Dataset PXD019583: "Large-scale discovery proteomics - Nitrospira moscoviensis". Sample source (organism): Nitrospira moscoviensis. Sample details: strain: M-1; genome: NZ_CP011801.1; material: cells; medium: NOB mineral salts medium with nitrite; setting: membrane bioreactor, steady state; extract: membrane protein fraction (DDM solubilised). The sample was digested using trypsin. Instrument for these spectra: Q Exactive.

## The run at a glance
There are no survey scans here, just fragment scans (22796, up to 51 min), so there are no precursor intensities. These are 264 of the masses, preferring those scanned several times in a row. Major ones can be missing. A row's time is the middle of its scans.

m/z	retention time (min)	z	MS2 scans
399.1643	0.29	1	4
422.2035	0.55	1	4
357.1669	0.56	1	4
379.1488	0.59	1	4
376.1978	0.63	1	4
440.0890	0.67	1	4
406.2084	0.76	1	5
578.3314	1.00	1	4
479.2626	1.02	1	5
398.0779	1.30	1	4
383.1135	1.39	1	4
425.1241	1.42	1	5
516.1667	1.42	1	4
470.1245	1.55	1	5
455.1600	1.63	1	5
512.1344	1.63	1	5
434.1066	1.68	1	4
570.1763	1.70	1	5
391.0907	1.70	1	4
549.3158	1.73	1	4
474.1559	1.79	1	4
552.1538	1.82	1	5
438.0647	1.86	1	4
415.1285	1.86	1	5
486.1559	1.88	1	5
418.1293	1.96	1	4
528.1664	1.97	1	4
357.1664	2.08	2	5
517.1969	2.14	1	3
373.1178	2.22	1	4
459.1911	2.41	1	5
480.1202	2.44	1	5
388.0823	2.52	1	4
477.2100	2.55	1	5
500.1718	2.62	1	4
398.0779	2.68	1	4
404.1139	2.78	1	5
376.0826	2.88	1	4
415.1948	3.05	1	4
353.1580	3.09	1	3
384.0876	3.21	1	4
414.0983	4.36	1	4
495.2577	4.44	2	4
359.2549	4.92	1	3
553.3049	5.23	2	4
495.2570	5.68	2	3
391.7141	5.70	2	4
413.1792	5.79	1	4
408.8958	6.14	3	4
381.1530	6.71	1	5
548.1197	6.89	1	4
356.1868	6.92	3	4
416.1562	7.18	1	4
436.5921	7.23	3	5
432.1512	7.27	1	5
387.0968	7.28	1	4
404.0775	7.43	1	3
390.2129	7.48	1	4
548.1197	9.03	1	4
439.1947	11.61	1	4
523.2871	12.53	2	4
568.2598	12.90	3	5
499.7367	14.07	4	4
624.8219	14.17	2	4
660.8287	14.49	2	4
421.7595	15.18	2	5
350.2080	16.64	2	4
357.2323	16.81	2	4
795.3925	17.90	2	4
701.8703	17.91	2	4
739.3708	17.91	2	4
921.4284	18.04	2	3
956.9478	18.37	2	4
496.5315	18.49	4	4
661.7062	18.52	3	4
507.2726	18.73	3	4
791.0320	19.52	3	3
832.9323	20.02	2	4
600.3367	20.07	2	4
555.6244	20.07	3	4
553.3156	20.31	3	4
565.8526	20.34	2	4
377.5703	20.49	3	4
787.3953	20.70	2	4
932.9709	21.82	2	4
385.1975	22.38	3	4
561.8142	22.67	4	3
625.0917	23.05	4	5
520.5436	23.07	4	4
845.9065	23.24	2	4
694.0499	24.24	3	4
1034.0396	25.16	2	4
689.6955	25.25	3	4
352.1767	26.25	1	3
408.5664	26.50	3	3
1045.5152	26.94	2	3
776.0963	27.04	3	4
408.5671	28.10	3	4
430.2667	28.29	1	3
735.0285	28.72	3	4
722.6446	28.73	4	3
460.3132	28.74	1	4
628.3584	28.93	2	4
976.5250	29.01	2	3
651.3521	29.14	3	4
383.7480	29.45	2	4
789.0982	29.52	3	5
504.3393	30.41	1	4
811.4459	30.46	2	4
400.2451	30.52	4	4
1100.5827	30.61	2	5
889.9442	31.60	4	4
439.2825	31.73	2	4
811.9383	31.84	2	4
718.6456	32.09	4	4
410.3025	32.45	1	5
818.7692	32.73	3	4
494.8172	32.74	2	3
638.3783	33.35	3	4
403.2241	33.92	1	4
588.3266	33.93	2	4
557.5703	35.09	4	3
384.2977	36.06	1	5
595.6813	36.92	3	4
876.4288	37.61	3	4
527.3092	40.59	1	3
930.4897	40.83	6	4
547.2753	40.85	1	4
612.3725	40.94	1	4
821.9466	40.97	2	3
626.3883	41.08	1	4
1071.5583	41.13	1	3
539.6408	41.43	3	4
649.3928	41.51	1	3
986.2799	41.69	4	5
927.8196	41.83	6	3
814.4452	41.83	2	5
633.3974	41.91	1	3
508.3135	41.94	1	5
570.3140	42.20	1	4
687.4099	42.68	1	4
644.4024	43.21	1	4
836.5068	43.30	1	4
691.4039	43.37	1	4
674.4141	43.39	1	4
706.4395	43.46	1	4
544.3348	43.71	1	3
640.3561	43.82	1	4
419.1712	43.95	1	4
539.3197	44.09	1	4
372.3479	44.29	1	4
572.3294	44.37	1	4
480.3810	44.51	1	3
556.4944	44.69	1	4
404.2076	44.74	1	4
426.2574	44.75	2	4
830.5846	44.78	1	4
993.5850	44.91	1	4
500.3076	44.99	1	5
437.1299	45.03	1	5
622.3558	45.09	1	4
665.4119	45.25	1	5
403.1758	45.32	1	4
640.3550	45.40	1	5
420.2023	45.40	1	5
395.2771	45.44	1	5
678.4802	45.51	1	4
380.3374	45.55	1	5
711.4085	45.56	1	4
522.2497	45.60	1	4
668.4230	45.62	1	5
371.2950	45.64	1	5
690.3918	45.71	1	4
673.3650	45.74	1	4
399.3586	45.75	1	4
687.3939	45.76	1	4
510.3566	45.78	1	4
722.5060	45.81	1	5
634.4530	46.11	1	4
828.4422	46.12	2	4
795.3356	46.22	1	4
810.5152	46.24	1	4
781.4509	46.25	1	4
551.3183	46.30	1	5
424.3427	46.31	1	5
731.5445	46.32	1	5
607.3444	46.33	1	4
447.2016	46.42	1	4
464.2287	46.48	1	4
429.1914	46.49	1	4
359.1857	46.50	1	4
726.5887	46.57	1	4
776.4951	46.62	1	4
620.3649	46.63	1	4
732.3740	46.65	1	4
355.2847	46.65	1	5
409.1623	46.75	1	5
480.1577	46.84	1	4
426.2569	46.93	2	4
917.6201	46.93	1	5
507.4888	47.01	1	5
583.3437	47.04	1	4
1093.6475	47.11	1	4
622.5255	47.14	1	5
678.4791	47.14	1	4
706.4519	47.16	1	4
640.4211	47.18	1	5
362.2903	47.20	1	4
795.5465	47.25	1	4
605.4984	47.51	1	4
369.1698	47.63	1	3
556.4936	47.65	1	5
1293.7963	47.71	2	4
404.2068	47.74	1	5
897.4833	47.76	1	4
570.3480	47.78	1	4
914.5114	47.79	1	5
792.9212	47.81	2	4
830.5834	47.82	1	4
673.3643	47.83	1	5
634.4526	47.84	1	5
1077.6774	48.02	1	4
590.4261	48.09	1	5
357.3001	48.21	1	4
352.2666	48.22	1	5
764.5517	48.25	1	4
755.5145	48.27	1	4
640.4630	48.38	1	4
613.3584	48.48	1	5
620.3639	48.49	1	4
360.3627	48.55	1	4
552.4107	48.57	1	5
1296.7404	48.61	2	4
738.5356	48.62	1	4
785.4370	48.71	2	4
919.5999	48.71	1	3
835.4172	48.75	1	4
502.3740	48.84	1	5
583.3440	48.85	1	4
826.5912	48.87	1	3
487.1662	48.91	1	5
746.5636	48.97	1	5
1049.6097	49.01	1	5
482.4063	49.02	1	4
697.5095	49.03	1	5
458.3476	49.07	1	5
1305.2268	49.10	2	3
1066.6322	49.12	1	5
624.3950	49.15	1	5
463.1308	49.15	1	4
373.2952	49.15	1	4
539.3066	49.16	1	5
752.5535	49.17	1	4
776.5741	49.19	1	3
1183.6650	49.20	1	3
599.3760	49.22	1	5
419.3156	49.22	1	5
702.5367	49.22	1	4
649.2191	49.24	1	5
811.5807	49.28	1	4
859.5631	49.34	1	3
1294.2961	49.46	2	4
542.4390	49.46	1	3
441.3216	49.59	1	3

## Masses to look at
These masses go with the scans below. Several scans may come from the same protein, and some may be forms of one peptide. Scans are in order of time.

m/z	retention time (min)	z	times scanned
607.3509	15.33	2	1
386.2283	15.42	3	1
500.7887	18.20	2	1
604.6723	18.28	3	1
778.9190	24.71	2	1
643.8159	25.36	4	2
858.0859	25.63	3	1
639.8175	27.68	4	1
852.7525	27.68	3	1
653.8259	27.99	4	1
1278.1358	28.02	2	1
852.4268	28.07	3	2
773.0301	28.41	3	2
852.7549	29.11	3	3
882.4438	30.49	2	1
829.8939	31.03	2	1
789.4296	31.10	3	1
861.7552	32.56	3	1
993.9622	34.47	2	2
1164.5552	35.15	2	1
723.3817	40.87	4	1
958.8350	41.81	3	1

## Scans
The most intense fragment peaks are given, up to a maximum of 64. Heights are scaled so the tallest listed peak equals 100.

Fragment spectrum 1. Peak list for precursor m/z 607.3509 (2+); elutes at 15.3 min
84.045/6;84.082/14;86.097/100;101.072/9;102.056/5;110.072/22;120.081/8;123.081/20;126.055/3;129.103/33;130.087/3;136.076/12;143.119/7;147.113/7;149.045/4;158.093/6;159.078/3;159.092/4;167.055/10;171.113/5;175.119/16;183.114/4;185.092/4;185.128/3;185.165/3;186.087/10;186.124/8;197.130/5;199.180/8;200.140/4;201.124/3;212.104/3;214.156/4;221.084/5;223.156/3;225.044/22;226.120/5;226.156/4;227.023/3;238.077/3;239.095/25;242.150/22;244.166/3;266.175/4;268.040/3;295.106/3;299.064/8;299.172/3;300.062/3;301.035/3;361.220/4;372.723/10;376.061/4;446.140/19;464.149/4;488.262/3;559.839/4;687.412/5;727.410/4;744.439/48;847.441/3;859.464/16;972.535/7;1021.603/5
Annotation:
m/z 175.119: y_1 +R
m/z 361.220: y_3 +VS
m/z 744.439: y_6 +PTK(cam)
m/z 372.723: y_6(2+)
m/z 859.464: y_7 +D
m/z 242.150: b_3 +AGI
m/z 158.093: y_1-NH3
m/z 727.410: y_6-NH3
m/z 101.072: a_2
m/z 214.156: a_3
m/z 143.119: internal GI-CO
m/z 171.113: internal GI
m/z 86.097: imm. L/I
First choice: AGIIDPTK(cam)VSR
Match confidence: 0.70
From: Chaperonin GroEL (groEL, A0A0K2G9S5), if the peptide is right

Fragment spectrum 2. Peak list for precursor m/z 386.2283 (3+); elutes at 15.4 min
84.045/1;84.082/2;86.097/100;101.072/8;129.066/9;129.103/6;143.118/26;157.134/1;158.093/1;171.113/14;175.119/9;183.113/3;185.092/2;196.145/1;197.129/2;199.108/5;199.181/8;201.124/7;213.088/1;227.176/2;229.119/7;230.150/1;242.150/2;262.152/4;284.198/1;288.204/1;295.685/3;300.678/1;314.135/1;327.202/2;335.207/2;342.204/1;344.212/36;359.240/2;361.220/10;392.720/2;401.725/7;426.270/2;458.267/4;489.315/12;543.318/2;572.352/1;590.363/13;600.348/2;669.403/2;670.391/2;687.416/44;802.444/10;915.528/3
Annotation:
m/z 175.119: y_1 +R
m/z 262.152: y_2 +S
m/z 361.220: y_3 +V
m/z 489.315: y_4 +K
m/z 590.363: y_5 +T
m/z 295.685: y_5(2+)
m/z 687.416: y_6 +P
m/z 344.212: y_6(2+)
m/z 802.444: y_7 +D
m/z 401.725: y_7(2+)
m/z 915.528: y_8 +I
m/z 458.267: y_8(2+)
m/z 543.318: y_10(2+) +GI
m/z 129.066: b_2 +AG
m/z 242.150: b_3 +I
m/z 158.093: y_1-NH3
m/z 572.352: y_5-H2O
m/z 669.403: y_6-H2O
m/z 670.391: y_6-NH3
m/z 335.207: y_6-H2O(2+)
m/z 392.720: y_7-H2O(2+)
m/z 101.072: a_2
m/z 143.118: internal GI-CO
m/z 171.113: internal GI
m/z 185.092: internal DP-CO
m/z 199.108: internal PT
m/z 199.181: internal II-CO
m/z 201.124: internal ID-CO
m/z 213.088: internal DP
m/z 227.176: internal II
m/z 229.119: internal ID
m/z 230.150: internal TK
m/z 284.198: internal GII
m/z 314.135: internal DPT
m/z 327.202: internal PTK
m/z 342.204: internal IID
m/z 426.270: internal PTKV
m/z 84.082: imm. K-NH3
m/z 86.097: imm. L/I
First choice: AGIIDPTKVSR
Match confidence: 0.99
From: Chaperonin GroEL (groEL, A0A0K2G9S5)

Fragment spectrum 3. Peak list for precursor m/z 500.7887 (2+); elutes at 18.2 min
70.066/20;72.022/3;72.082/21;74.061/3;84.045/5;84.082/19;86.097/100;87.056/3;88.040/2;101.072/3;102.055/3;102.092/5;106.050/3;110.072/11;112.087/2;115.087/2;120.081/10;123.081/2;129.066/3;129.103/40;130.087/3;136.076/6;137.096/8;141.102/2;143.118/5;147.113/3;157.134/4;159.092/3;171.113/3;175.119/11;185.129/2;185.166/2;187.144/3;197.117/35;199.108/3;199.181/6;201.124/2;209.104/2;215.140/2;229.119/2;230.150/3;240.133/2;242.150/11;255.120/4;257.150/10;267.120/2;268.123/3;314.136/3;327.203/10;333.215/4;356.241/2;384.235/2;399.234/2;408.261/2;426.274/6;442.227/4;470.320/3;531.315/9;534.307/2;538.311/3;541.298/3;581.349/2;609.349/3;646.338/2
Relative to scan 2, the neutral mass is about 156.10 Da lighter. Recurring here: that scan's b_2 and b_3. Moved by the same mass: scan 2's y_2 to 106.050 (y_1 here), y_4 to 333.215 (y_3 here), y_6 to 531.315 (y_5 here), y_7 to 646.338 (y_6 here).
Annotation:
m/z 106.050: y_1 +S
m/z 333.215: y_3 +KV
m/z 531.315: y_5 +PT
m/z 646.338: y_6 +D
m/z 129.066: b_2 +AG
m/z 242.150: b_3 +I
m/z 88.040: y_1-H2O
m/z 101.072: a_2
m/z 314.136: internal DPT
m/z 327.203: internal PTK
m/z 426.274: internal PTKV
m/z 442.227: internal DPTK
m/z 70.066: imm. P
m/z 72.082: imm. V
m/z 74.061: imm. T
m/z 84.082: imm. K-NH3
m/z 86.097: imm. L/I
First choice: AGIIDPTKVS
Match confidence: 0.55
From: Chaperonin GroEL (groEL, A0A0K2G9S5), if the peptide is right

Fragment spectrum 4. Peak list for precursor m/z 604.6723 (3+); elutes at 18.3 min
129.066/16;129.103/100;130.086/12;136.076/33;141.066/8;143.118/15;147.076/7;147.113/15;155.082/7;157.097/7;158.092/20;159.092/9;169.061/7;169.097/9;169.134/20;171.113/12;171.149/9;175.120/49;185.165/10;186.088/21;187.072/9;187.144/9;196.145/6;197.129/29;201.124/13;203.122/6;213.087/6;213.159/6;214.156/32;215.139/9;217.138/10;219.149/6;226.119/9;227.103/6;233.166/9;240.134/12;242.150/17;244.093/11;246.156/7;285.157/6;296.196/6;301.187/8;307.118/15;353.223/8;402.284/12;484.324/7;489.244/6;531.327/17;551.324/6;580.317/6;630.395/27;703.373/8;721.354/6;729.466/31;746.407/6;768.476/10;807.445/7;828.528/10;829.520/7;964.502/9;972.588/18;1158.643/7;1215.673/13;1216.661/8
Annotation:
m/z 175.120: y_1 +R
m/z 402.284: y_3 +KV
m/z 531.327: y_4 +E
m/z 630.395: y_5 +V
m/z 729.466: y_6 +V
m/z 828.528: y_7 +V
m/z 972.588: y_9 +GS
m/z 551.324: y_10(2+) +E
m/z 1158.643: y_11 +G
m/z 1215.673: y_12 +G
m/z 242.150: b_2 +QI
m/z 158.092: y_1-NH3
m/z 580.317: b_6-NH3
m/z 214.156: a_2
m/z 186.088: internal AGG
m/z 244.093: internal GGE
m/z 285.157: internal VAN
First choice: QIVANAGGEGSVVVEKVR
Match confidence: 0.99
From: Chaperonin GroEL (groEL, A0A0K2G9S5)

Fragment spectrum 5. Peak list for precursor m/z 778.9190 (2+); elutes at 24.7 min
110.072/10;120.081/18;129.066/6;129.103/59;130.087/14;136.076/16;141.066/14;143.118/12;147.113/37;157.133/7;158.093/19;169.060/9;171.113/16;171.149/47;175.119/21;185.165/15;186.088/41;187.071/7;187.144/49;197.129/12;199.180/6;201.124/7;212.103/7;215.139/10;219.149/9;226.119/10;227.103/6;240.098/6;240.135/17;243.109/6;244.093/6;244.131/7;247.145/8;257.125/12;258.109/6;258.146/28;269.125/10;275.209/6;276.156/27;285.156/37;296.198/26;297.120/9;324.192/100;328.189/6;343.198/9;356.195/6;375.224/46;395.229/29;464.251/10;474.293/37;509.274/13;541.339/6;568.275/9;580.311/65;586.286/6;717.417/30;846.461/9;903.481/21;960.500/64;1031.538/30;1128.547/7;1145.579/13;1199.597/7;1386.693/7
Relative to scan 4, the neutral mass is about 255.17 Da lighter. Moved by the same mass: scan 4's y_3 to 147.113 (y_1 here), y_4 to 276.156 (y_2 here), y_5 to 375.224 (y_3 here), y_6 to 474.293 (y_4 here), y_9 to 717.417 (y_7 here).
Annotation:
m/z 147.113: y_1 +K
m/z 276.156: y_2 +E
m/z 375.224: y_3 +V
m/z 474.293: y_4 +V
m/z 717.417: y_7 +GSV
m/z 846.461: y_8 +E
m/z 903.481: y_9 +G
m/z 960.500: y_10 +G
m/z 1031.538: y_11 +A
m/z 1145.579: y_12 +N
m/z 129.103: y_1-H2O
m/z 130.087: y_1-NH3
m/z 258.146: y_2-H2O
m/z 1128.547: y_12-NH3
m/z 1199.597: y_13-NH3
m/z 324.192: b_3-NH3
m/z 395.229: b_4-NH3
m/z 509.274: b_5-NH3
m/z 580.311: b_6-NH3
m/z 129.066: internal AG
m/z 143.118: internal VA-CO
m/z 158.093: internal AN-CO
m/z 169.060: internal GE-H2O
m/z 171.113: internal VA
m/z 186.088: internal AN
m/z 187.071: internal GE
m/z 226.119: internal GSV-H2O
m/z 243.109: internal NAG
m/z 244.093: internal GGE
m/z 244.131: internal GSV
m/z 257.125: internal ANA
m/z 285.156: internal VAN
m/z 328.189: internal VVE
m/z 343.198: internal GSVV
m/z 356.195: internal VANA
First choice: QIVANAGGEGSVVVEK
Match confidence: 0.99
From: Chaperonin GroEL (groEL, A0A0K2G9S5)

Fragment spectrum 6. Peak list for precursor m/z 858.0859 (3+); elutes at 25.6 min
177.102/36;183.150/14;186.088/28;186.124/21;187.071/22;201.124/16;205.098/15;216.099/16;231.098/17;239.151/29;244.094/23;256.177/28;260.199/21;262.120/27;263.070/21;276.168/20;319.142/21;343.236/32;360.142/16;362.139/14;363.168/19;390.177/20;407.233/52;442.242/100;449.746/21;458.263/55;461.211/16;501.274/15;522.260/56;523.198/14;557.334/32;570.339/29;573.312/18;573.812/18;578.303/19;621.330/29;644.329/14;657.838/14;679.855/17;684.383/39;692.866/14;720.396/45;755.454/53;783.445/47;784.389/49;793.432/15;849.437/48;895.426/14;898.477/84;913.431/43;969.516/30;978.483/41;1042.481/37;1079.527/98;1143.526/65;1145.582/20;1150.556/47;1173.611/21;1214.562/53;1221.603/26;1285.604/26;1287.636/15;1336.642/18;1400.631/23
Annotation:
m/z 260.199: y_2 +IK
m/z 407.233: y_3 +M(ox)
m/z 522.260: y_4 +D
m/z 621.330: y_5 +V
m/z 784.389: y_6 +Y
m/z 913.431: y_7 +E
m/z 1042.481: y_8 +E
m/z 1143.526: y_9 +T
m/z 1214.562: y_10 +A
m/z 1285.604: y_11 +A
m/z 256.177: b_2 +VR
m/z 442.242: b_4 +AD
m/z 570.339: b_5 +K
m/z 684.383: b_6 +N
m/z 783.445: b_7 +V
m/z 898.477: b_8 +N(deam)
m/z 449.746: b_8(2+)
m/z 969.516: b_9 +A
m/z 1173.611: b_11 +GF
m/z 1287.636: b_12 +N
m/z 644.329: b_12(2+)
m/z 679.855: b_13(2+) +A
m/z 343.236: y_3-CH4SO
m/z 458.263: y_4-CH4SO
m/z 557.334: y_5-CH4SO
m/z 720.396: y_6-CH4SO
m/z 849.437: y_7-CH4SO
m/z 895.426: y_7-H2O
m/z 978.483: y_8-CH4SO
m/z 1079.527: y_9-CH4SO
m/z 1221.603: y_11-CH4SO
m/z 239.151: b_2-NH3
m/z 578.303: b_11-H2O(2+)
m/z 755.454: a_7
m/z 177.102: internal GF-CO
m/z 186.088: internal NA
m/z 187.071: internal AD
m/z 205.098: internal GF
m/z 231.098: internal TE
m/z 244.094: internal N(deam)AG
m/z 262.120: internal FN
m/z 263.070: internal DM(ox)
m/z 319.142: internal GFN
m/z 360.142: internal TEE
m/z 362.139: internal VDM(ox)
m/z 390.177: internal AGFN
First choice: VRADKNVN(deam)AGFNAATEEYVDM(ox)IK
Match confidence: 0.98
From: Chaperonin GroEL (groEL, A0A0K2G9S5)

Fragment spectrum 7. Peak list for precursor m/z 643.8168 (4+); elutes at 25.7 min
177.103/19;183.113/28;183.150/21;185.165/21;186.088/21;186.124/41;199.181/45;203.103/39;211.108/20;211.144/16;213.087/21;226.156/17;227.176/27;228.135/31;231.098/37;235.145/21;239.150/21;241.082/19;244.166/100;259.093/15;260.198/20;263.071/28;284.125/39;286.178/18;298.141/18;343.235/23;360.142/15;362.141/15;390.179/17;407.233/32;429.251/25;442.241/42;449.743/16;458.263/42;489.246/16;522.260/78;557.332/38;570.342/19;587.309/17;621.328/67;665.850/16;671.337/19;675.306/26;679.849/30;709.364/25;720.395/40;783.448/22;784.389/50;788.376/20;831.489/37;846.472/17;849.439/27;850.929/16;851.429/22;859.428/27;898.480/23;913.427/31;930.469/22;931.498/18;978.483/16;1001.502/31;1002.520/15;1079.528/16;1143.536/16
The same neutral mass as scan 6, in a different charge state and at about the same time. The peaks in common include scan 6's b_13(2+), y_2, y_3, y_4, y_5, y_6, y_7 and y_9.
Annotation:
m/z 260.198: y_2 +IK
m/z 407.233: y_3 +M(ox)
m/z 522.260: y_4 +D
m/z 621.328: y_5 +V
m/z 784.389: y_6 +Y
m/z 913.427: y_7 +E
m/z 1143.536: y_9 +TE
m/z 442.241: b_4
m/z 570.342: b_5 +K
m/z 783.448: b_7 +NV
m/z 898.480: b_8 +N(deam)
m/z 449.743: b_8(2+)
m/z 587.309: b_11(2+) +AGF
m/z 679.849: b_13(2+) +NA
m/z 343.235: y_3-CH4SO
m/z 458.263: y_4-CH4SO
m/z 557.332: y_5-CH4SO
m/z 720.395: y_6-CH4SO
m/z 849.439: y_7-CH4SO
m/z 978.483: y_8-CH4SO
m/z 1079.528: y_9-CH4SO
m/z 239.150: b_2-NH3
m/z 671.337: b_13-NH3(2+)
m/z 360.142: internal TEE
m/z 362.141: internal VDM(ox)
m/z 390.179: internal AGFN
First choice: VRADKNVN(deam)AGFNAATEEYVDM(ox)IK
Match confidence: 0.90
Not ruled out: VRADKN(deam)VNAGFNAATEEYVDM(ox)IK, probability 0.05
The fragments leave the site open.
From: Chaperonin GroEL (groEL, A0A0K2G9S5)

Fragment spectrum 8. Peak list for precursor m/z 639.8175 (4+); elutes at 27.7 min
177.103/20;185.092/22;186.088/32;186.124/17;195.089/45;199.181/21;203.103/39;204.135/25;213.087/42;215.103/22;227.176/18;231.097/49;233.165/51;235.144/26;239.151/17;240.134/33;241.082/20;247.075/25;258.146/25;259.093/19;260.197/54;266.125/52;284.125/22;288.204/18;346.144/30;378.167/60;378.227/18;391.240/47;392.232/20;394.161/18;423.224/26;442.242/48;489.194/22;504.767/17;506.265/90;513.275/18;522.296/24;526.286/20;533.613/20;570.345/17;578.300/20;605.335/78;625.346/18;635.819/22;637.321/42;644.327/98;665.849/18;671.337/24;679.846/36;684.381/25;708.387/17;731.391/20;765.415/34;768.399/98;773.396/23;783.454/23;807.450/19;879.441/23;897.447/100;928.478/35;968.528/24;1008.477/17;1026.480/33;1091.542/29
Compared with scan 6, the neutral mass is about 15.99 Da lighter. Shared peaks include scan 6's b_4, b_5, b_6, b_7, b_12(2+), b_13(2+) and y_2. Shifted by that mass: scan 6's y_3 to 391.240, y_4 to 506.265, y_5 to 605.335, y_6 to 768.399, y_7 to 897.447.
Annotation:
m/z 260.197: y_2 +IK
m/z 391.240: y_3 +M
m/z 506.265: y_4 +D
m/z 605.335: y_5 +V
m/z 768.399: y_6 +Y
m/z 897.447: y_7 +E
m/z 1026.480: y_8 +E
m/z 442.242: b_4
m/z 570.345: b_5 +K
m/z 684.381: b_6 +N
m/z 783.454: b_7 +V
m/z 392.232: b_7(2+)
m/z 968.528: b_9 +NA
m/z 513.275: b_10(2+) +G
m/z 644.327: b_12(2+) +FN(deam)
m/z 679.846: b_13(2+) +A
m/z 879.441: y_7-H2O
m/z 1008.477: y_8-H2O
m/z 239.151: b_2-NH3
m/z 504.767: b_10-NH3(2+)
m/z 578.300: b_11-NH3(2+)
m/z 635.819: b_12-NH3(2+)
m/z 671.337: b_13-NH3(2+)
m/z 186.088: internal NA
m/z 203.103: internal TE-CO
m/z 213.087: internal TE-H2O
m/z 215.103: internal VD
m/z 231.097: internal TE
m/z 241.082: internal EE-H2O
m/z 247.075: internal DM
m/z 259.093: internal EE
m/z 346.144: internal VDM
m/z 378.167: internal YVD
First choice: VRADKNVNAGFN(deam)AATEEYVDMIK
Match confidence: 0.90
From: Chaperonin GroEL (groEL, A0A0K2G9S5)

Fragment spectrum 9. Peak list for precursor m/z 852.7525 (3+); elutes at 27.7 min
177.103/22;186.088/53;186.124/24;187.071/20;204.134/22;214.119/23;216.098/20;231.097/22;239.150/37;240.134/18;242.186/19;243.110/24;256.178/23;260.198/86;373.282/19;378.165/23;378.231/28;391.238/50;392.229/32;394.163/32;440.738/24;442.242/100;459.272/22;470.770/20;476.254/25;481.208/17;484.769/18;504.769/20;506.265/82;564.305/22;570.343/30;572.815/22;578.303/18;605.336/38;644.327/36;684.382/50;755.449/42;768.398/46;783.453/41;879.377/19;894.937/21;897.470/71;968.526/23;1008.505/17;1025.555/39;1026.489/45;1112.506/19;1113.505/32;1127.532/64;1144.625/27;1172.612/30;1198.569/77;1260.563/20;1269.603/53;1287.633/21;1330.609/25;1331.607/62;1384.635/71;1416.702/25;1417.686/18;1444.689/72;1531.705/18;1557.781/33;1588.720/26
Same neutral mass as scan 8, in a different charge state and at about the same time. Recurring here: that scan's b_9, b_12(2+), y_2, y_3, y_4, y_5, y_6 and y_8.
Annotation:
m/z 260.198: y_2 +IK
m/z 391.238: y_3 +M
m/z 506.265: y_4 +D
m/z 605.336: y_5 +V
m/z 768.398: y_6 +Y
m/z 1026.489: y_8 +EE
m/z 1127.532: y_9 +T
m/z 1198.569: y_10 +A
m/z 1269.603: y_11 +A
m/z 1384.635: y_12 +N(deam)
m/z 1531.705: y_13 +F
m/z 1588.720: y_14 +G
m/z 256.178: b_2 +VR
m/z 442.242: b_4 +AD
m/z 570.343: b_5 +K
m/z 684.382: b_6 +N
m/z 783.453: b_7 +V
m/z 392.229: b_7(2+)
m/z 968.526: b_9 +NA
m/z 484.769: b_9(2+)
m/z 1025.555: b_10 +G
m/z 1172.612: b_11 +F
m/z 1287.633: b_12 +N(deam)
m/z 644.327: b_12(2+)
m/z 894.937: b_17(2+)
m/z 242.186: y_2-H2O
m/z 239.150: b_2-NH3
m/z 440.738: b_8-NH3(2+)
m/z 476.254: b_9-NH3(2+)
m/z 504.769: b_10-NH3(2+)
m/z 578.303: b_11-NH3(2+)
m/z 755.449: a_7
m/z 1144.625: a_11
m/z 186.088: internal NA
m/z 186.124: internal NV-CO
m/z 187.071: internal AD
m/z 214.119: internal NV
m/z 231.097: internal TE
m/z 243.110: internal NAG
m/z 378.165: internal YVD
First choice: VRADKNVNAGFN(deam)AATEEYVDMIK
Match confidence: 0.99
From: Chaperonin GroEL (groEL, A0A0K2G9S5)

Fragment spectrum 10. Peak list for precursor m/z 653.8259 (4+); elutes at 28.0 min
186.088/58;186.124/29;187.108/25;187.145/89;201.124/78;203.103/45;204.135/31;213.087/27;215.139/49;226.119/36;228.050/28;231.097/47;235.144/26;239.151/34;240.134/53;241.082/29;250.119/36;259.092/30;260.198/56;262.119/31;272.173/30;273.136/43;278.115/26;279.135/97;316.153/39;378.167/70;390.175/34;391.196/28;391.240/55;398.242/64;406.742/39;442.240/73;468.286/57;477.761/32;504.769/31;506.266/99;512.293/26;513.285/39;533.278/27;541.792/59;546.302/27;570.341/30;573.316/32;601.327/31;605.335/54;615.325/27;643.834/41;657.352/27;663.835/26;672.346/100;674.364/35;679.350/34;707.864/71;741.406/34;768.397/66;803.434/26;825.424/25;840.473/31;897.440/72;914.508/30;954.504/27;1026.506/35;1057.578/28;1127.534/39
Compared with scan 8, the neutral mass is about 56.03 Da heavier. Recurring here: that scan's b_4, y_2, y_3, y_4, y_5, y_6 and y_7. Moved by the same mass, divided by the ion's charge: scan 8's b_12(2+) to 672.346, b_13(2+) to 707.864.
Annotation:
m/z 260.198: y_2 +IK
m/z 391.240: y_3 +M
m/z 506.266: y_4 +D
m/z 605.335: y_5 +V
m/z 768.397: y_6 +Y
m/z 897.440: y_7 +E
m/z 1127.534: y_9 +TE
m/z 442.240: b_4
m/z 741.406: b_6 +K(cam)N
m/z 840.473: b_7 +V
m/z 954.504: b_8 +N
m/z 477.761: b_8(2+)
m/z 513.285: b_9(2+) +A
m/z 541.792: b_10(2+) +G
m/z 615.325: b_11(2+) +F
m/z 672.346: b_12(2+) +N
m/z 707.864: b_13(2+) +A
m/z 239.151: b_2-NH3
m/z 504.769: b_9-NH3(2+)
m/z 533.278: b_10-NH3(2+)
m/z 663.835: b_12-NH3(2+)
m/z 378.167: internal YVD
m/z 390.175: internal NAGF
First choice: VRADK(cam)NVNAGFNAATEEYVDMIK
Match confidence: 0.65
From: Chaperonin GroEL (groEL, A0A0K2G9S5), if the peptide is right

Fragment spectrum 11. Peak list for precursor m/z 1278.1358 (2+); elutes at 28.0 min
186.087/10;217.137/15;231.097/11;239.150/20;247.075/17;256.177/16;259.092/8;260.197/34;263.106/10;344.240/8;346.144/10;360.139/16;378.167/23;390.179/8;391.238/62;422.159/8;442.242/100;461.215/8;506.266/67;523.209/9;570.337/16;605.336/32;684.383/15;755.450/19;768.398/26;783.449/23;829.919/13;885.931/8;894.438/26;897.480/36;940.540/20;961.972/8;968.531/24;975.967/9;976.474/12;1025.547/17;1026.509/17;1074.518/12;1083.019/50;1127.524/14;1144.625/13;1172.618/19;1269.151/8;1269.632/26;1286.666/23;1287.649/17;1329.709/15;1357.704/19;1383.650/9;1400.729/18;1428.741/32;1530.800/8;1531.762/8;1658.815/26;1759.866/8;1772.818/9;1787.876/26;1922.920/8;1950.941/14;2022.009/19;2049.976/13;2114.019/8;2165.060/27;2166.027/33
Compared with scan 9, this peptide measures about 0.98 Da lighter. The peaks in common include scan 9's b_10, b_11, y_2, y_3, y_4, y_5, y_6 and y_9. Moved by the same mass, divided by the ion's charge: that scan's b_12 to 1286.666, b_17(2+) to 894.438, y_12 to 1383.650.
Annotation:
m/z 260.197: y_2 +IK
m/z 391.238: y_3 +M
m/z 506.266: y_4 +D
m/z 605.336: y_5 +V
m/z 768.398: y_6 +Y
m/z 1127.524: y_9 +TEE
m/z 1383.650: y_12 +NAA
m/z 1772.818: y_16
m/z 2114.019: y_19 +KNV
m/z 256.177: b_2 +VR
m/z 442.242: b_4 +AD
m/z 570.337: b_5 +K
m/z 684.383: b_6 +N
m/z 783.449: b_7 +V
m/z 968.531: b_9 +NA
m/z 1025.547: b_10 +G
m/z 1172.618: b_11 +F
m/z 1286.666: b_12 +N
m/z 1357.704: b_13 +A
m/z 1428.741: b_14 +A
m/z 1658.815: b_16 +TE
m/z 829.919: b_16(2+)
m/z 1787.876: b_17 +E
m/z 894.438: b_17(2+)
m/z 1950.941: b_18 +Y
m/z 975.967: b_18(2+)
m/z 1083.019: b_20(2+) +VD
m/z 239.150: b_2-NH3
m/z 885.931: b_17-NH3(2+)
m/z 1074.518: b_20-NH3(2+)
m/z 755.450: a_7
m/z 940.540: a_9
m/z 1144.625: a_11
m/z 1329.709: a_13
m/z 1759.866: a_17
m/z 1269.632: prec-NH3(2+)
m/z 186.087: internal NA
m/z 231.097: internal TE
m/z 247.075: internal DM
m/z 259.092: internal EE
m/z 346.144: internal VDM
m/z 360.139: internal TEE
m/z 378.167: internal YVD
m/z 390.179: internal NAGF
m/z 422.159: internal EEY
m/z 523.209: internal TEEY
m/z 976.474: b_18(2+) isotope
First choice: VRADKNVNAGFNAATEEYVDMIK
Match confidence: 0.99
From: Chaperonin GroEL (groEL, A0A0K2G9S5)

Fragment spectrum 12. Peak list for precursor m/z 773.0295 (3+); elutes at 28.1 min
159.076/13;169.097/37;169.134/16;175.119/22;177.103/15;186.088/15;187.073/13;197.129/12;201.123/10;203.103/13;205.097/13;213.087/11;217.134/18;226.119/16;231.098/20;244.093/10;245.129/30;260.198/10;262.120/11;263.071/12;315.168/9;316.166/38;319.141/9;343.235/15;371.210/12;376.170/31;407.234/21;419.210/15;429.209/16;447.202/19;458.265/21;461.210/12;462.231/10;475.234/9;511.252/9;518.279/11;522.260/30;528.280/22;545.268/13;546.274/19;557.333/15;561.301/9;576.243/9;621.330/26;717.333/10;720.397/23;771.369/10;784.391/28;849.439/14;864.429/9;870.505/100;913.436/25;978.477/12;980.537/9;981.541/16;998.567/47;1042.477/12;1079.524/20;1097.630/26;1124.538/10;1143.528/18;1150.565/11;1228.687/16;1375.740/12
Compared with scan 6, this peptide measures about 255.17 Da lighter. The peaks in common include scan 6's y_2, y_3, y_4, y_5, y_6, y_7, y_8 and y_9. Shifted by that mass: scan 6's b_4 to 187.073 (b_2 here), b_5 to 315.168 (b_3 here), b_6 to 429.209 (b_4 here), b_7 to 528.280 (b_5 here).
Annotation:
m/z 260.198: y_2 +IK
m/z 407.234: y_3 +M(ox)
m/z 522.260: y_4 +D
m/z 621.330: y_5 +V
m/z 784.391: y_6 +Y
m/z 913.436: y_7 +E
m/z 1042.477: y_8 +E
m/z 1143.528: y_9 +T
m/z 187.073: b_2 +AD
m/z 315.168: b_3 +K
m/z 429.209: b_4 +N
m/z 528.280: b_5 +V
m/z 771.369: b_8 +N(deam)AG
m/z 343.235: y_3-CH4SO
m/z 458.265: y_4-CH4SO
m/z 557.333: y_5-CH4SO
m/z 720.397: y_6-CH4SO
m/z 849.439: y_7-CH4SO
m/z 978.477: y_8-CH4SO
m/z 1079.524: y_9-CH4SO
m/z 1150.565: y_10-CH4SO
m/z 511.252: b_5-NH3
m/z 159.076: a_2
m/z 244.093: internal N(deam)AG
m/z 319.141: internal GFN
First choice: ADKNVN(deam)AGFNAATEEYVDM(ox)IK
Match confidence: 0.80
Not ruled out: ADKNVNAGFN(deam)AATEEYVDM(ox)IK, probability 0.10
The fragments leave the site open.
From: Chaperonin GroEL (groEL, A0A0K2G9S5)

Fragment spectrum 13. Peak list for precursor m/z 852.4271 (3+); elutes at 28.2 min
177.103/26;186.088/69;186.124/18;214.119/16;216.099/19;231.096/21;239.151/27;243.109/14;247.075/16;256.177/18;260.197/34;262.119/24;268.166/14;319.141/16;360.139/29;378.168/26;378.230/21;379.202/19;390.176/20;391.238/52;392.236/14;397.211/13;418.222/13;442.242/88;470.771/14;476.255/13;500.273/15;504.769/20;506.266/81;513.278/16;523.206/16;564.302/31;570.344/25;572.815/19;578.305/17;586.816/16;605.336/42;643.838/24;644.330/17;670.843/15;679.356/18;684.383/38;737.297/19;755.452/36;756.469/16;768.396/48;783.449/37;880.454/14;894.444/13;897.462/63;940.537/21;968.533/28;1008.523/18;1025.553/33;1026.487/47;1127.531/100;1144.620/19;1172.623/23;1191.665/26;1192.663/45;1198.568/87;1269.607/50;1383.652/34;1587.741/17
Same neutral mass as scan 11, in a different charge state and at about the same time. Recurring here: that scan's b_17(2+), y_2, y_3, y_4, y_5, y_6, y_9 and y_12.
Annotation:
m/z 260.197: y_2 +IK
m/z 391.238: y_3 +M
m/z 506.266: y_4 +D
m/z 605.336: y_5 +V
m/z 768.396: y_6 +Y
m/z 1026.487: y_8 +EE
m/z 1127.531: y_9 +T
m/z 1198.568: y_10 +A
m/z 1269.607: y_11 +A
m/z 1383.652: y_12 +N
m/z 1587.741: y_14 +GF
m/z 256.177: b_2 +VR
m/z 442.242: b_4 +AD
m/z 570.344: b_5 +K
m/z 684.383: b_6 +N
m/z 783.449: b_7 +V
m/z 968.533: b_9 +NA
m/z 1025.553: b_10 +G
m/z 513.278: b_10(2+)
m/z 1172.623: b_11 +F
m/z 586.816: b_11(2+)
m/z 643.838: b_12(2+) +N
m/z 679.356: b_13(2+) +A
m/z 894.444: b_17(2+)
m/z 239.151: b_2-NH3
m/z 476.255: b_9-NH3(2+)
m/z 1008.523: b_10-NH3
m/z 504.769: b_10-NH3(2+)
m/z 578.305: b_11-NH3(2+)
m/z 670.843: b_13-NH3(2+)
m/z 755.452: a_7
m/z 940.537: a_9
m/z 1144.620: a_11
m/z 186.088: internal NA
m/z 186.124: internal NV-CO
m/z 214.119: internal NV
m/z 231.096: internal TE
m/z 243.109: internal NAG
m/z 247.075: internal DM
m/z 262.119: internal FN
m/z 319.141: internal GFN
m/z 360.139: internal TEE
m/z 378.168: internal YVD
m/z 390.176: internal NAGF
m/z 523.206: internal TEEY
First choice: VRADKNVNAGFNAATEEYVDMIK
Match confidence: 0.99
From: Chaperonin GroEL (groEL, A0A0K2G9S5)

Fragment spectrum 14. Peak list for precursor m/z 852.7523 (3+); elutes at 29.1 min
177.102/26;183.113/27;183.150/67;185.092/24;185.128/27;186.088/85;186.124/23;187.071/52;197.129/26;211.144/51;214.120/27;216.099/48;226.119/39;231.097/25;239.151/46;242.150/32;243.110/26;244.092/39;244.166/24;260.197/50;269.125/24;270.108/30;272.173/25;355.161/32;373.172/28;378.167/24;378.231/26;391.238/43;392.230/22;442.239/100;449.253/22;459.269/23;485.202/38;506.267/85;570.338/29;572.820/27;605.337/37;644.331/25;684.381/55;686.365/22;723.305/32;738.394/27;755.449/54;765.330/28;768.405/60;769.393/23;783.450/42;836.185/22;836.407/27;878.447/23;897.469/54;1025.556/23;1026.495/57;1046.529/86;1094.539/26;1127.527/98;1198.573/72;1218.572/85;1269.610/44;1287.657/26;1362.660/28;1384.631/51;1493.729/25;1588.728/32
Same precursor as scan 9. Shared peaks include scan 9's y_5, y_6, y_8, y_9, y_10, y_11, y_12 and y_14.
Annotation:
m/z 260.197: y_2 +IK
m/z 391.238: y_3 +M
m/z 506.267: y_4 +D
m/z 605.337: y_5 +V
m/z 768.405: y_6 +Y
m/z 1026.495: y_8 +EE
m/z 1127.527: y_9 +T
m/z 1198.573: y_10 +A
m/z 1269.610: y_11 +A
m/z 1384.631: y_12 +N(deam)
m/z 1588.728: y_14 +GF
m/z 442.239: b_4
m/z 570.338: b_5 +K
m/z 684.381: b_6 +N
m/z 783.450: b_7 +V
m/z 392.230: b_7(2+)
m/z 449.253: b_8(2+) +N
m/z 1025.556: b_10 +AG
m/z 1287.657: b_12 +FN(deam)
m/z 644.331: b_12(2+)
m/z 239.151: b_2-NH3
m/z 186.088: internal NA
m/z 186.124: internal NV-CO
m/z 187.071: internal AD
m/z 214.120: internal NV
m/z 231.097: internal TE
m/z 243.110: internal NAG
m/z 373.172: internal AATE
m/z 378.167: internal YVD
First choice: VRADKNVNAGFN(deam)AATEEYVDMIK
Match confidence: 0.98
From: Chaperonin GroEL (groEL, A0A0K2G9S5)

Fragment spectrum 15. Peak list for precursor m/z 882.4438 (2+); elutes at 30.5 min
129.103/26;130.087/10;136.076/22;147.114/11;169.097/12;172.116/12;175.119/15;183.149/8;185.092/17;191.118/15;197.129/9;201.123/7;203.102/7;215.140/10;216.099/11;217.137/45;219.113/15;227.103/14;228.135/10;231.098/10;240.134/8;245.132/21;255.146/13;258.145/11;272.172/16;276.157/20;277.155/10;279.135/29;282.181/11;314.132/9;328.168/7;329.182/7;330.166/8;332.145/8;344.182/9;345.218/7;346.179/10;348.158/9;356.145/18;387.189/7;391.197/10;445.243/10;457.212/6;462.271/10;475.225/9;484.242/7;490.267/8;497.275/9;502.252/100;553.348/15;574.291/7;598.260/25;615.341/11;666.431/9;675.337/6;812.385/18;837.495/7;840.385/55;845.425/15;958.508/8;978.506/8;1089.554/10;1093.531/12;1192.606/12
Annotation:
m/z 147.114: y_1 +K
m/z 276.157: y_2 +E
m/z 502.252: y_4 +PE
m/z 615.341: y_5 +I
m/z 845.425: y_7 +TE
m/z 958.508: y_8 +I
m/z 1089.554: y_9 +M
m/z 245.132: b_2 +ML
m/z 346.179: b_3 +T
m/z 675.337: b_6 +TEV
m/z 129.103: y_1-H2O
m/z 130.087: y_1-NH3
m/z 258.145: y_2-H2O
m/z 387.189: y_3-H2O
m/z 484.242: y_4-H2O
m/z 328.168: b_3-H2O
m/z 217.137: a_2
m/z 314.132: internal TTE-H2O
m/z 330.166: internal TEV
m/z 332.145: internal TTE
m/z 344.182: internal ITE
m/z 356.145: internal PEE
m/z 475.225: internal MITE
First choice: MLTTEVMITEIPEEK
Match confidence: 0.98
From: Chaperonin GroEL (groEL, A0A0K2G9S5)

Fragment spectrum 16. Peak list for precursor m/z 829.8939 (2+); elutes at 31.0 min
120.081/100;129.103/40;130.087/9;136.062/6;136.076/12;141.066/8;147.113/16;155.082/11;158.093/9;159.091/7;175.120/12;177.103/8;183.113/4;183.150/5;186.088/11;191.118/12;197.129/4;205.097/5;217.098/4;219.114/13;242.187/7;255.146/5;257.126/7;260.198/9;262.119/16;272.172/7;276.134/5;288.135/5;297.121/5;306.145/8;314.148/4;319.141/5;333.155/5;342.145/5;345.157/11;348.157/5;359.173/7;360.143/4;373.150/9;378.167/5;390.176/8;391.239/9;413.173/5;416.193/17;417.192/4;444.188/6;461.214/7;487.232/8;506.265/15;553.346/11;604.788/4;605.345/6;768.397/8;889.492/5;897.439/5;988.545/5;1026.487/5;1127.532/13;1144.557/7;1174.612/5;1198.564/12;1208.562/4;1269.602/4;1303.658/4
Relative to scan 11, the neutral mass is about 896.48 Da lighter. Recurring here: that scan's y_2, y_3, y_4, y_6 and y_9. Shifted by that mass: that scan's b_11 to 276.134 (b_3 here), b_12 to 390.176 (b_4 here), b_13 to 461.214 (b_5 here).
Annotation:
m/z 147.113: y_1 +K
m/z 260.198: y_2 +I
m/z 391.239: y_3 +M
m/z 506.265: y_4 +D
m/z 768.397: y_6 +YV
m/z 897.439: y_7 +E
m/z 1026.487: y_8 +E
m/z 1127.532: y_9 +T
m/z 1198.564: y_10 +A
m/z 1269.602: y_11 +A
m/z 276.134: b_3 +AGF
m/z 390.176: b_4 +N
m/z 461.214: b_5 +A
m/z 129.103: y_1-H2O
m/z 130.087: y_1-NH3
m/z 242.187: y_2-H2O
m/z 373.150: b_4-NH3
m/z 444.188: b_5-NH3
m/z 158.093: internal NA-CO
m/z 177.103: internal GF-CO
m/z 186.088: internal NA
m/z 205.097: internal GF
m/z 257.126: internal NAA
m/z 262.119: internal FN
m/z 319.141: internal GFN
m/z 333.155: internal FNA
m/z 360.143: internal TEE
m/z 378.167: internal YVD
m/z 120.081: imm. F
m/z 136.076: imm. Y
First choice: AGFNAATEEYVDMIK
Match confidence: 0.99
From: Chaperonin GroEL (groEL, A0A0K2G9S5)

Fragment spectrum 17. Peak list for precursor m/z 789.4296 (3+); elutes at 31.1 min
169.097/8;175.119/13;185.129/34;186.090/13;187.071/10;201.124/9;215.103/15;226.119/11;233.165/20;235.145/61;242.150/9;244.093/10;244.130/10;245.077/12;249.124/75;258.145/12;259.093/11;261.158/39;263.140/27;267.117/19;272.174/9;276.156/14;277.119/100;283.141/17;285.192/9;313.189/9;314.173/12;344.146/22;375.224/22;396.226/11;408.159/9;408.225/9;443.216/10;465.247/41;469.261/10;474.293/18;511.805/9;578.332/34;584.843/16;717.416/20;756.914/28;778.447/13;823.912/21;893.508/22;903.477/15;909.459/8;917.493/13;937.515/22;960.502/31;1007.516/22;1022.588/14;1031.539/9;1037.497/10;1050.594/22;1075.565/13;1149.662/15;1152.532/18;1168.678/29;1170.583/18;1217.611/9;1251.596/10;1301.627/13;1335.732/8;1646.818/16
Compared with scan 5, the neutral mass is about 809.44 Da heavier. Shared peaks include that scan's y_2, y_3, y_4, y_7, y_9, y_10 and y_11.
Annotation:
m/z 276.156: y_2 +EK
m/z 375.224: y_3 +V
m/z 474.293: y_4 +V
m/z 717.416: y_7 +GSV
m/z 903.477: y_9 +GE
m/z 960.502: y_10 +G
m/z 1031.539: y_11 +A
m/z 1217.611: y_13 +AN(deam)
m/z 185.129: b_2 +AL
m/z 314.173: b_3 +E
m/z 443.216: b_4 +E
m/z 937.515: b_8
m/z 469.261: b_8(2+)
m/z 1050.594: b_9 +I
m/z 1149.662: b_10 +V
m/z 1335.732: b_12 +AN(deam)
m/z 258.145: y_2-H2O
m/z 396.226: b_7-H2O(2+)
m/z 226.119: internal GSV-H2O
m/z 244.093: internal N(deam)AG
m/z 244.130: internal GSV
First choice: ALEEPIRQIVAN(deam)AGGEGSVVVEK
Match confidence: 0.95
From: Chaperonin GroEL (groEL, A0A0K2G9S5)

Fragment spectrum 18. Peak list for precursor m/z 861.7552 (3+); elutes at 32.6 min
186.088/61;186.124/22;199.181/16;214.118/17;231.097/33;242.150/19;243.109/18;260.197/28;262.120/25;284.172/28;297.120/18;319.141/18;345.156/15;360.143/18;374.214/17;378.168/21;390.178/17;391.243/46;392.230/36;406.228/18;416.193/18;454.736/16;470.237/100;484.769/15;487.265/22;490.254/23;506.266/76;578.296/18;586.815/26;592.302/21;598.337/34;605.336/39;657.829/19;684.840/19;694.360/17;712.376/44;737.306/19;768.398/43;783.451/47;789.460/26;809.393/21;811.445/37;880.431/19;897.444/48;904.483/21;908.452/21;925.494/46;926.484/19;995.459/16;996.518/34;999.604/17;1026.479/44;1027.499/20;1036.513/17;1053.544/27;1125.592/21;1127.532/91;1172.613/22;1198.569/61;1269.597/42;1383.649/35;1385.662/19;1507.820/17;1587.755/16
Compared with scan 13, the neutral mass is about 27.98 Da heavier. Shared peaks include that scan's y_5, y_6, y_8, y_9, y_10, y_11, y_12 and y_14. Shifted by that mass: that scan's b_4 to 470.237, b_5 to 598.337, b_6 to 712.376, b_7 to 811.445, b_9 to 996.518.
Annotation:
m/z 260.197: y_2 +IK
m/z 391.243: y_3 +M
m/z 506.266: y_4 +D
m/z 605.336: y_5 +V
m/z 768.398: y_6 +Y
m/z 897.444: y_7 +E
m/z 1026.479: y_8 +E
m/z 1127.532: y_9 +T
m/z 1198.569: y_10 +A
m/z 1269.597: y_11 +A
m/z 1383.649: y_12 +N
m/z 1587.755: y_14 +GF
m/z 284.172: b_2 +(fo)-VR
m/z 470.237: b_4 +AD
m/z 598.337: b_5 +K
m/z 712.376: b_6 +N
m/z 811.445: b_7 +V
m/z 406.228: b_7(2+)
m/z 925.494: b_8 +N
m/z 996.518: b_9 +A
m/z 1053.544: b_10 +G
m/z 657.829: b_12(2+) +FN
m/z 908.452: b_17(2+)
m/z 374.214: y_3-NH3
m/z 694.360: b_6-H2O
m/z 454.736: b_8-NH3(2+)
m/z 490.254: b_9-NH3(2+)
m/z 1036.513: b_10-NH3
m/z 592.302: b_11-NH3(2+)
m/z 684.840: b_13-NH3(2+)
m/z 783.451: a_7
m/z 186.088: internal NA
m/z 186.124: internal NV-CO
m/z 214.118: internal NV
m/z 231.097: internal TE
m/z 243.109: internal NAG
m/z 262.120: internal FN
m/z 319.141: internal GFN
m/z 360.143: internal TEE
m/z 378.168: internal YVD
m/z 390.178: internal NAGF
First choice: (fo)-VRADKNVNAGFNAATEEYVDMIK
Match confidence: 0.85
From: Chaperonin GroEL (groEL, A0A0K2G9S5)

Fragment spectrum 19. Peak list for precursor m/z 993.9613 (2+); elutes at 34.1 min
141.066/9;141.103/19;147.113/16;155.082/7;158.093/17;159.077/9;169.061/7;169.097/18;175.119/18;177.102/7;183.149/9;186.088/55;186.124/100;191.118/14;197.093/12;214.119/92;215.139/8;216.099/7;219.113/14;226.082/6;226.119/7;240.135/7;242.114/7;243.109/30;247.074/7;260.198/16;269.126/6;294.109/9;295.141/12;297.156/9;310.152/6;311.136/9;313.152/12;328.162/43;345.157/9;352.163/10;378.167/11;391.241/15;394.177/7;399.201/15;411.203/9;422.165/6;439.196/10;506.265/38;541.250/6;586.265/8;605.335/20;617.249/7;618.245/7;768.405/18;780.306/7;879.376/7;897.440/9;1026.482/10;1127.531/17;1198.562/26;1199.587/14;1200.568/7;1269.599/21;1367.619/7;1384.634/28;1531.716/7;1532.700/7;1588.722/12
Against scan 14, the neutral mass is about 569.33 Da lighter. Recurring here: scan 14's y_5, y_6, y_8, y_9, y_10, y_11, y_12 and y_14. Shifted by that mass: scan 14's b_7 to 214.119 (b_2 here).
Annotation:
m/z 147.113: y_1 +K
m/z 260.198: y_2 +I
m/z 391.241: y_3 +M
m/z 506.265: y_4 +D
m/z 605.335: y_5 +V
m/z 768.405: y_6 +Y
m/z 897.440: y_7 +E
m/z 1026.482: y_8 +E
m/z 1127.531: y_9 +T
m/z 1198.562: y_10 +A
m/z 1269.599: y_11 +A
m/z 1384.634: y_12 +N(deam)
m/z 1588.722: y_14 +GF
m/z 214.119: b_2 +NV
m/z 328.162: b_3 +N
m/z 399.201: b_4 +A
m/z 1367.619: y_12-NH3
m/z 197.093: b_2-NH3
m/z 310.152: b_3-H2O
m/z 311.136: b_3-NH3
m/z 439.196: b_5-NH3
m/z 586.265: b_6-NH3
m/z 186.124: a_2
m/z 158.093: internal NA-CO
m/z 186.088: internal NA
m/z 243.109: internal NAG
m/z 247.074: internal DM
m/z 378.167: internal YVD
First choice: NVNAGFN(deam)AATEEYVDMIK
Match confidence: 0.99
From: Chaperonin GroEL (groEL, A0A0K2G9S5)

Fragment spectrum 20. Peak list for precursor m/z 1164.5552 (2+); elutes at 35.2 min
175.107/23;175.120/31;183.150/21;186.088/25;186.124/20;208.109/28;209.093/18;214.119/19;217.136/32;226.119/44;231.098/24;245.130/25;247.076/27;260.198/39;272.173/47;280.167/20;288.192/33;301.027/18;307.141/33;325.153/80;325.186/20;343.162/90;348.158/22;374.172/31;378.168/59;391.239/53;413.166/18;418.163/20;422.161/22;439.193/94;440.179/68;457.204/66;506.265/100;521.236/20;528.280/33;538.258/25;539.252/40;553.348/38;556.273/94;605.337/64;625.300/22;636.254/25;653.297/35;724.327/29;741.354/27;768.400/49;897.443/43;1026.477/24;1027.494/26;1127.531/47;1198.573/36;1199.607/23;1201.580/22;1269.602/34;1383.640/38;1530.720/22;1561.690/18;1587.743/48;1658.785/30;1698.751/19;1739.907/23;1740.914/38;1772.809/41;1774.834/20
Against scan 18, this peptide measures about 255.15 Da lighter. Shared peaks include scan 18's y_6, y_7, y_8, y_9, y_10, y_11, y_12 and y_14. Moved by the same mass: that scan's b_9 to 741.354 (b_7 here).
Annotation:
m/z 260.198: y_2 +IK
m/z 391.239: y_3 +M
m/z 506.265: y_4 +D
m/z 605.337: y_5 +V
m/z 768.400: y_6 +Y
m/z 897.443: y_7 +E
m/z 1026.477: y_8 +E
m/z 1127.531: y_9 +T
m/z 1198.573: y_10 +A
m/z 1269.602: y_11 +A
m/z 1383.640: y_12 +N
m/z 1530.720: y_13 +F
m/z 1587.743: y_14 +G
m/z 1658.785: y_15 +A
m/z 1772.809: y_16 +N
m/z 343.162: b_3 +ADK(fo)
m/z 457.204: b_4 +N
m/z 556.273: b_5 +V
m/z 741.354: b_7 +NA
m/z 1201.580: b_12
m/z 325.153: b_3-H2O
m/z 439.193: b_4-H2O
m/z 440.179: b_4-NH3
m/z 538.258: b_5-H2O
m/z 539.252: b_5-NH3
m/z 653.297: b_6-NH3
m/z 724.327: b_7-NH3
m/z 521.236: b_10-H2O(2+)
m/z 528.280: a_5
m/z 186.088: internal NA
m/z 186.124: internal NV-CO
m/z 214.119: internal NV
m/z 231.098: internal TE
m/z 247.076: internal DM
m/z 378.168: internal YVD
First choice: ADK(fo)NVNAGFNAATEEYVDMIK
Match confidence: 0.70
Not ruled out: (fo)-ADKNVNAGFNAATEEYVDMIK, probability 0.20
The fragments leave the site open.
From: Chaperonin GroEL (groEL, A0A0K2G9S5)

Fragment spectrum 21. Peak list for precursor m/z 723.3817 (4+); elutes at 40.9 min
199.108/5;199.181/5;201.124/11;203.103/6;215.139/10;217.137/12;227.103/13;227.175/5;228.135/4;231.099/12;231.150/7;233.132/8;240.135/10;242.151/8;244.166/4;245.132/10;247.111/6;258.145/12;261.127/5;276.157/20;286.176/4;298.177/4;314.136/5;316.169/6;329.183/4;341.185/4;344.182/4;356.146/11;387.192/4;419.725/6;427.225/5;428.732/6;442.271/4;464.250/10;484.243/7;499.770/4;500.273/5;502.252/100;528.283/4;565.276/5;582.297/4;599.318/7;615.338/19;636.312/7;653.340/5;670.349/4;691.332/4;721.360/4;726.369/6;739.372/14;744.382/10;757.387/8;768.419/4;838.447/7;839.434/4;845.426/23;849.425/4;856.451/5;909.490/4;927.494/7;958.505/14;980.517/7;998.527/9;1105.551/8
Against scan 15, this peptide measures about 1126.62 Da heavier. Shared peaks include scan 15's y_2, y_4, y_5, y_7 and y_8.
Annotation:
m/z 276.157: y_2 +EK
m/z 203.103: y_3(2+) +E
m/z 502.252: y_4 +P
m/z 615.338: y_5 +I
m/z 744.382: y_6 +E
m/z 845.426: y_7 +T
m/z 958.505: y_8 +I
m/z 1105.551: y_9 +M(ox)
m/z 286.176: b_3 +TAL
m/z 528.283: b_5 +QN
m/z 599.318: b_6 +A
m/z 670.349: b_7 +A
m/z 757.387: b_8 +S
m/z 856.451: b_9 +V
m/z 927.494: b_10 +A
m/z 998.527: b_11 +A
m/z 258.145: y_2-H2O
m/z 387.192: y_3-H2O
m/z 484.243: y_4-H2O
m/z 726.369: y_6-H2O
m/z 582.297: b_6-NH3
m/z 739.372: b_8-H2O
m/z 838.447: b_9-H2O
m/z 839.434: b_9-NH3
m/z 909.490: b_10-H2O
m/z 980.517: b_11-H2O
m/z 199.108: internal PE-CO
m/z 215.139: internal LT
m/z 217.137: internal LM-CO
m/z 227.103: internal PE
m/z 231.099: internal TE
m/z 233.132: internal M(ox)I-CO
m/z 242.151: internal LQ
m/z 245.132: internal LM
m/z 247.111: internal VM(ox)
m/z 261.127: internal M(ox)I
m/z 316.169: internal ALM
m/z 329.183: internal AASV
m/z 344.182: internal ITE
m/z 356.146: internal PEE
First choice: TALQNAASVAALMLTTEVM(ox)ITEIPEEK
Match confidence: 0.85
Not ruled out: TALQNAASVAALM(ox)LTTEVMITEIPEEK, probability 0.05
The fragments leave the site open.
From: Chaperonin GroEL (groEL, A0A0K2G9S5)

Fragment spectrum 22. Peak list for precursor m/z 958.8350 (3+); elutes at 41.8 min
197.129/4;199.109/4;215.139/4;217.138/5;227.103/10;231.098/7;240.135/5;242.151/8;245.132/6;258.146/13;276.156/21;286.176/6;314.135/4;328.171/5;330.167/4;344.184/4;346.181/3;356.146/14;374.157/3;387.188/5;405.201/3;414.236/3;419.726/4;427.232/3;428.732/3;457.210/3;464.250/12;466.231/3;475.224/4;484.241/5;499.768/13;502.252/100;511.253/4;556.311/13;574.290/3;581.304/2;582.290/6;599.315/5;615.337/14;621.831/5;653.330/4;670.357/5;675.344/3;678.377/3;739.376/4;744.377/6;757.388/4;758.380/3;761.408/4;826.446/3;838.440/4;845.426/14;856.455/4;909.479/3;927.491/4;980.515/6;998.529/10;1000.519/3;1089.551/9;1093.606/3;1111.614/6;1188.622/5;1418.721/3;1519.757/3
Relative to scan 21, the neutral mass is about 16.01 Da lighter. The peaks in common include that scan's b_9, b_10, b_11, y_2, y_4, y_5, y_6 and y_7. Shifted by that mass: scan 21's y_9 to 1089.551.
Annotation:
m/z 276.156: y_2 +EK
m/z 405.201: y_3 +E
m/z 502.252: y_4 +P
m/z 615.337: y_5 +I
m/z 744.377: y_6 +E
m/z 845.426: y_7 +T
m/z 1089.551: y_9 +MI
m/z 1188.622: y_10 +V
m/z 1418.721: y_12 +TE
m/z 1519.757: y_13 +T
m/z 286.176: b_3 +TAL
m/z 414.236: b_4 +Q
m/z 599.315: b_6 +NA
m/z 670.357: b_7 +A
m/z 757.388: b_8 +S
m/z 856.455: b_9 +V
m/z 927.491: b_10 +A
m/z 998.529: b_11 +A
m/z 1111.614: b_12 +L
m/z 258.146: y_2-H2O
m/z 387.188: y_3-H2O
m/z 484.241: y_4-H2O
m/z 511.253: b_5-NH3
m/z 581.304: b_6-H2O
m/z 582.290: b_6-NH3
m/z 653.330: b_7-NH3
m/z 739.376: b_8-H2O
m/z 838.440: b_9-H2O
m/z 909.479: b_10-H2O
m/z 980.515: b_11-H2O
m/z 1093.606: b_12-H2O
m/z 197.129: internal LT-H2O
m/z 199.109: internal PE-CO
m/z 215.139: internal LT
m/z 217.138: internal LM-CO
m/z 227.103: internal PE
m/z 231.098: internal TE
m/z 242.151: internal LQ
m/z 245.132: internal LM
m/z 328.171: internal MLT-H2O
m/z 330.167: internal TEV
m/z 344.184: internal ITE
m/z 346.181: internal MLT
m/z 356.146: internal PEE
m/z 427.232: internal ALQN
m/z 475.224: internal MITE
First choice: TALQNAASVAALMLTTEVMITEIPEEK
Match confidence: 0.98
From: Chaperonin GroEL (groEL, A0A0K2G9S5)

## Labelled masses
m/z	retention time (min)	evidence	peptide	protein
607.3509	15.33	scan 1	AGIIDPTK(cam)VSR (uncertain)	groEL, if the peptide is right
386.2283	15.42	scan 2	AGIIDPTKVSR	groEL
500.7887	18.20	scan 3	AGIIDPTKVS (uncertain)	groEL, if the peptide is right
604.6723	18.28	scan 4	QIVANAGGEGSVVVEKVR	groEL
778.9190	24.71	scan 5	QIVANAGGEGSVVVEK	groEL
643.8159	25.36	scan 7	VRADKNVN(deam)AGFNAATEEYVDM(ox)IK (site uncertain)	groEL
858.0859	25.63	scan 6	VRADKNVN(deam)AGFNAATEEYVDM(ox)IK	groEL
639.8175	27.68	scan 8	VRADKNVNAGFN(deam)AATEEYVDMIK	groEL
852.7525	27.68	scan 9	VRADKNVNAGFN(deam)AATEEYVDMIK	groEL
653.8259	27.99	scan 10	VRADK(cam)NVNAGFNAATEEYVDMIK (uncertain)	groEL, if the peptide is right
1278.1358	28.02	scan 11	VRADKNVNAGFNAATEEYVDMIK	groEL
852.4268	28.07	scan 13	VRADKNVNAGFNAATEEYVDMIK	groEL
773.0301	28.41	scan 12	ADKNVN(deam)AGFNAATEEYVDM(ox)IK (site uncertain)	groEL
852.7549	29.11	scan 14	VRADKNVNAGFN(deam)AATEEYVDMIK	groEL
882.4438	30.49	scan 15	MLTTEVMITEIPEEK	groEL
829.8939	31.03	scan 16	AGFNAATEEYVDMIK	groEL
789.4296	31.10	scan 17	ALEEPIRQIVAN(deam)AGGEGSVVVEK	groEL
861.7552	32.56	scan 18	(fo)-VRADKNVNAGFNAATEEYVDMIK	groEL
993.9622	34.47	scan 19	NVNAGFN(deam)AATEEYVDMIK	groEL
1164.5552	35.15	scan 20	ADK(fo)NVNAGFNAATEEYVDMIK (site uncertain)	groEL
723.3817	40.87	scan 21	TALQNAASVAALMLTTEVM(ox)ITEIPEEK (site uncertain)	groEL
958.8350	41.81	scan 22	TALQNAASVAALMLTTEVMITEIPEEK	groEL

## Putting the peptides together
- Scans 2, 4, 5, 6, 7, 8, 9, 11, 12, 13, 14, 15, 16, 17, 18, 19, 20, 21 and 22: 10 peptides of Chaperonin GroEL (groEL, A0A0K2G9S5). These scans cover residues 444-527 of its 545 residues. Scans 1, 3 and 10 may belong here too.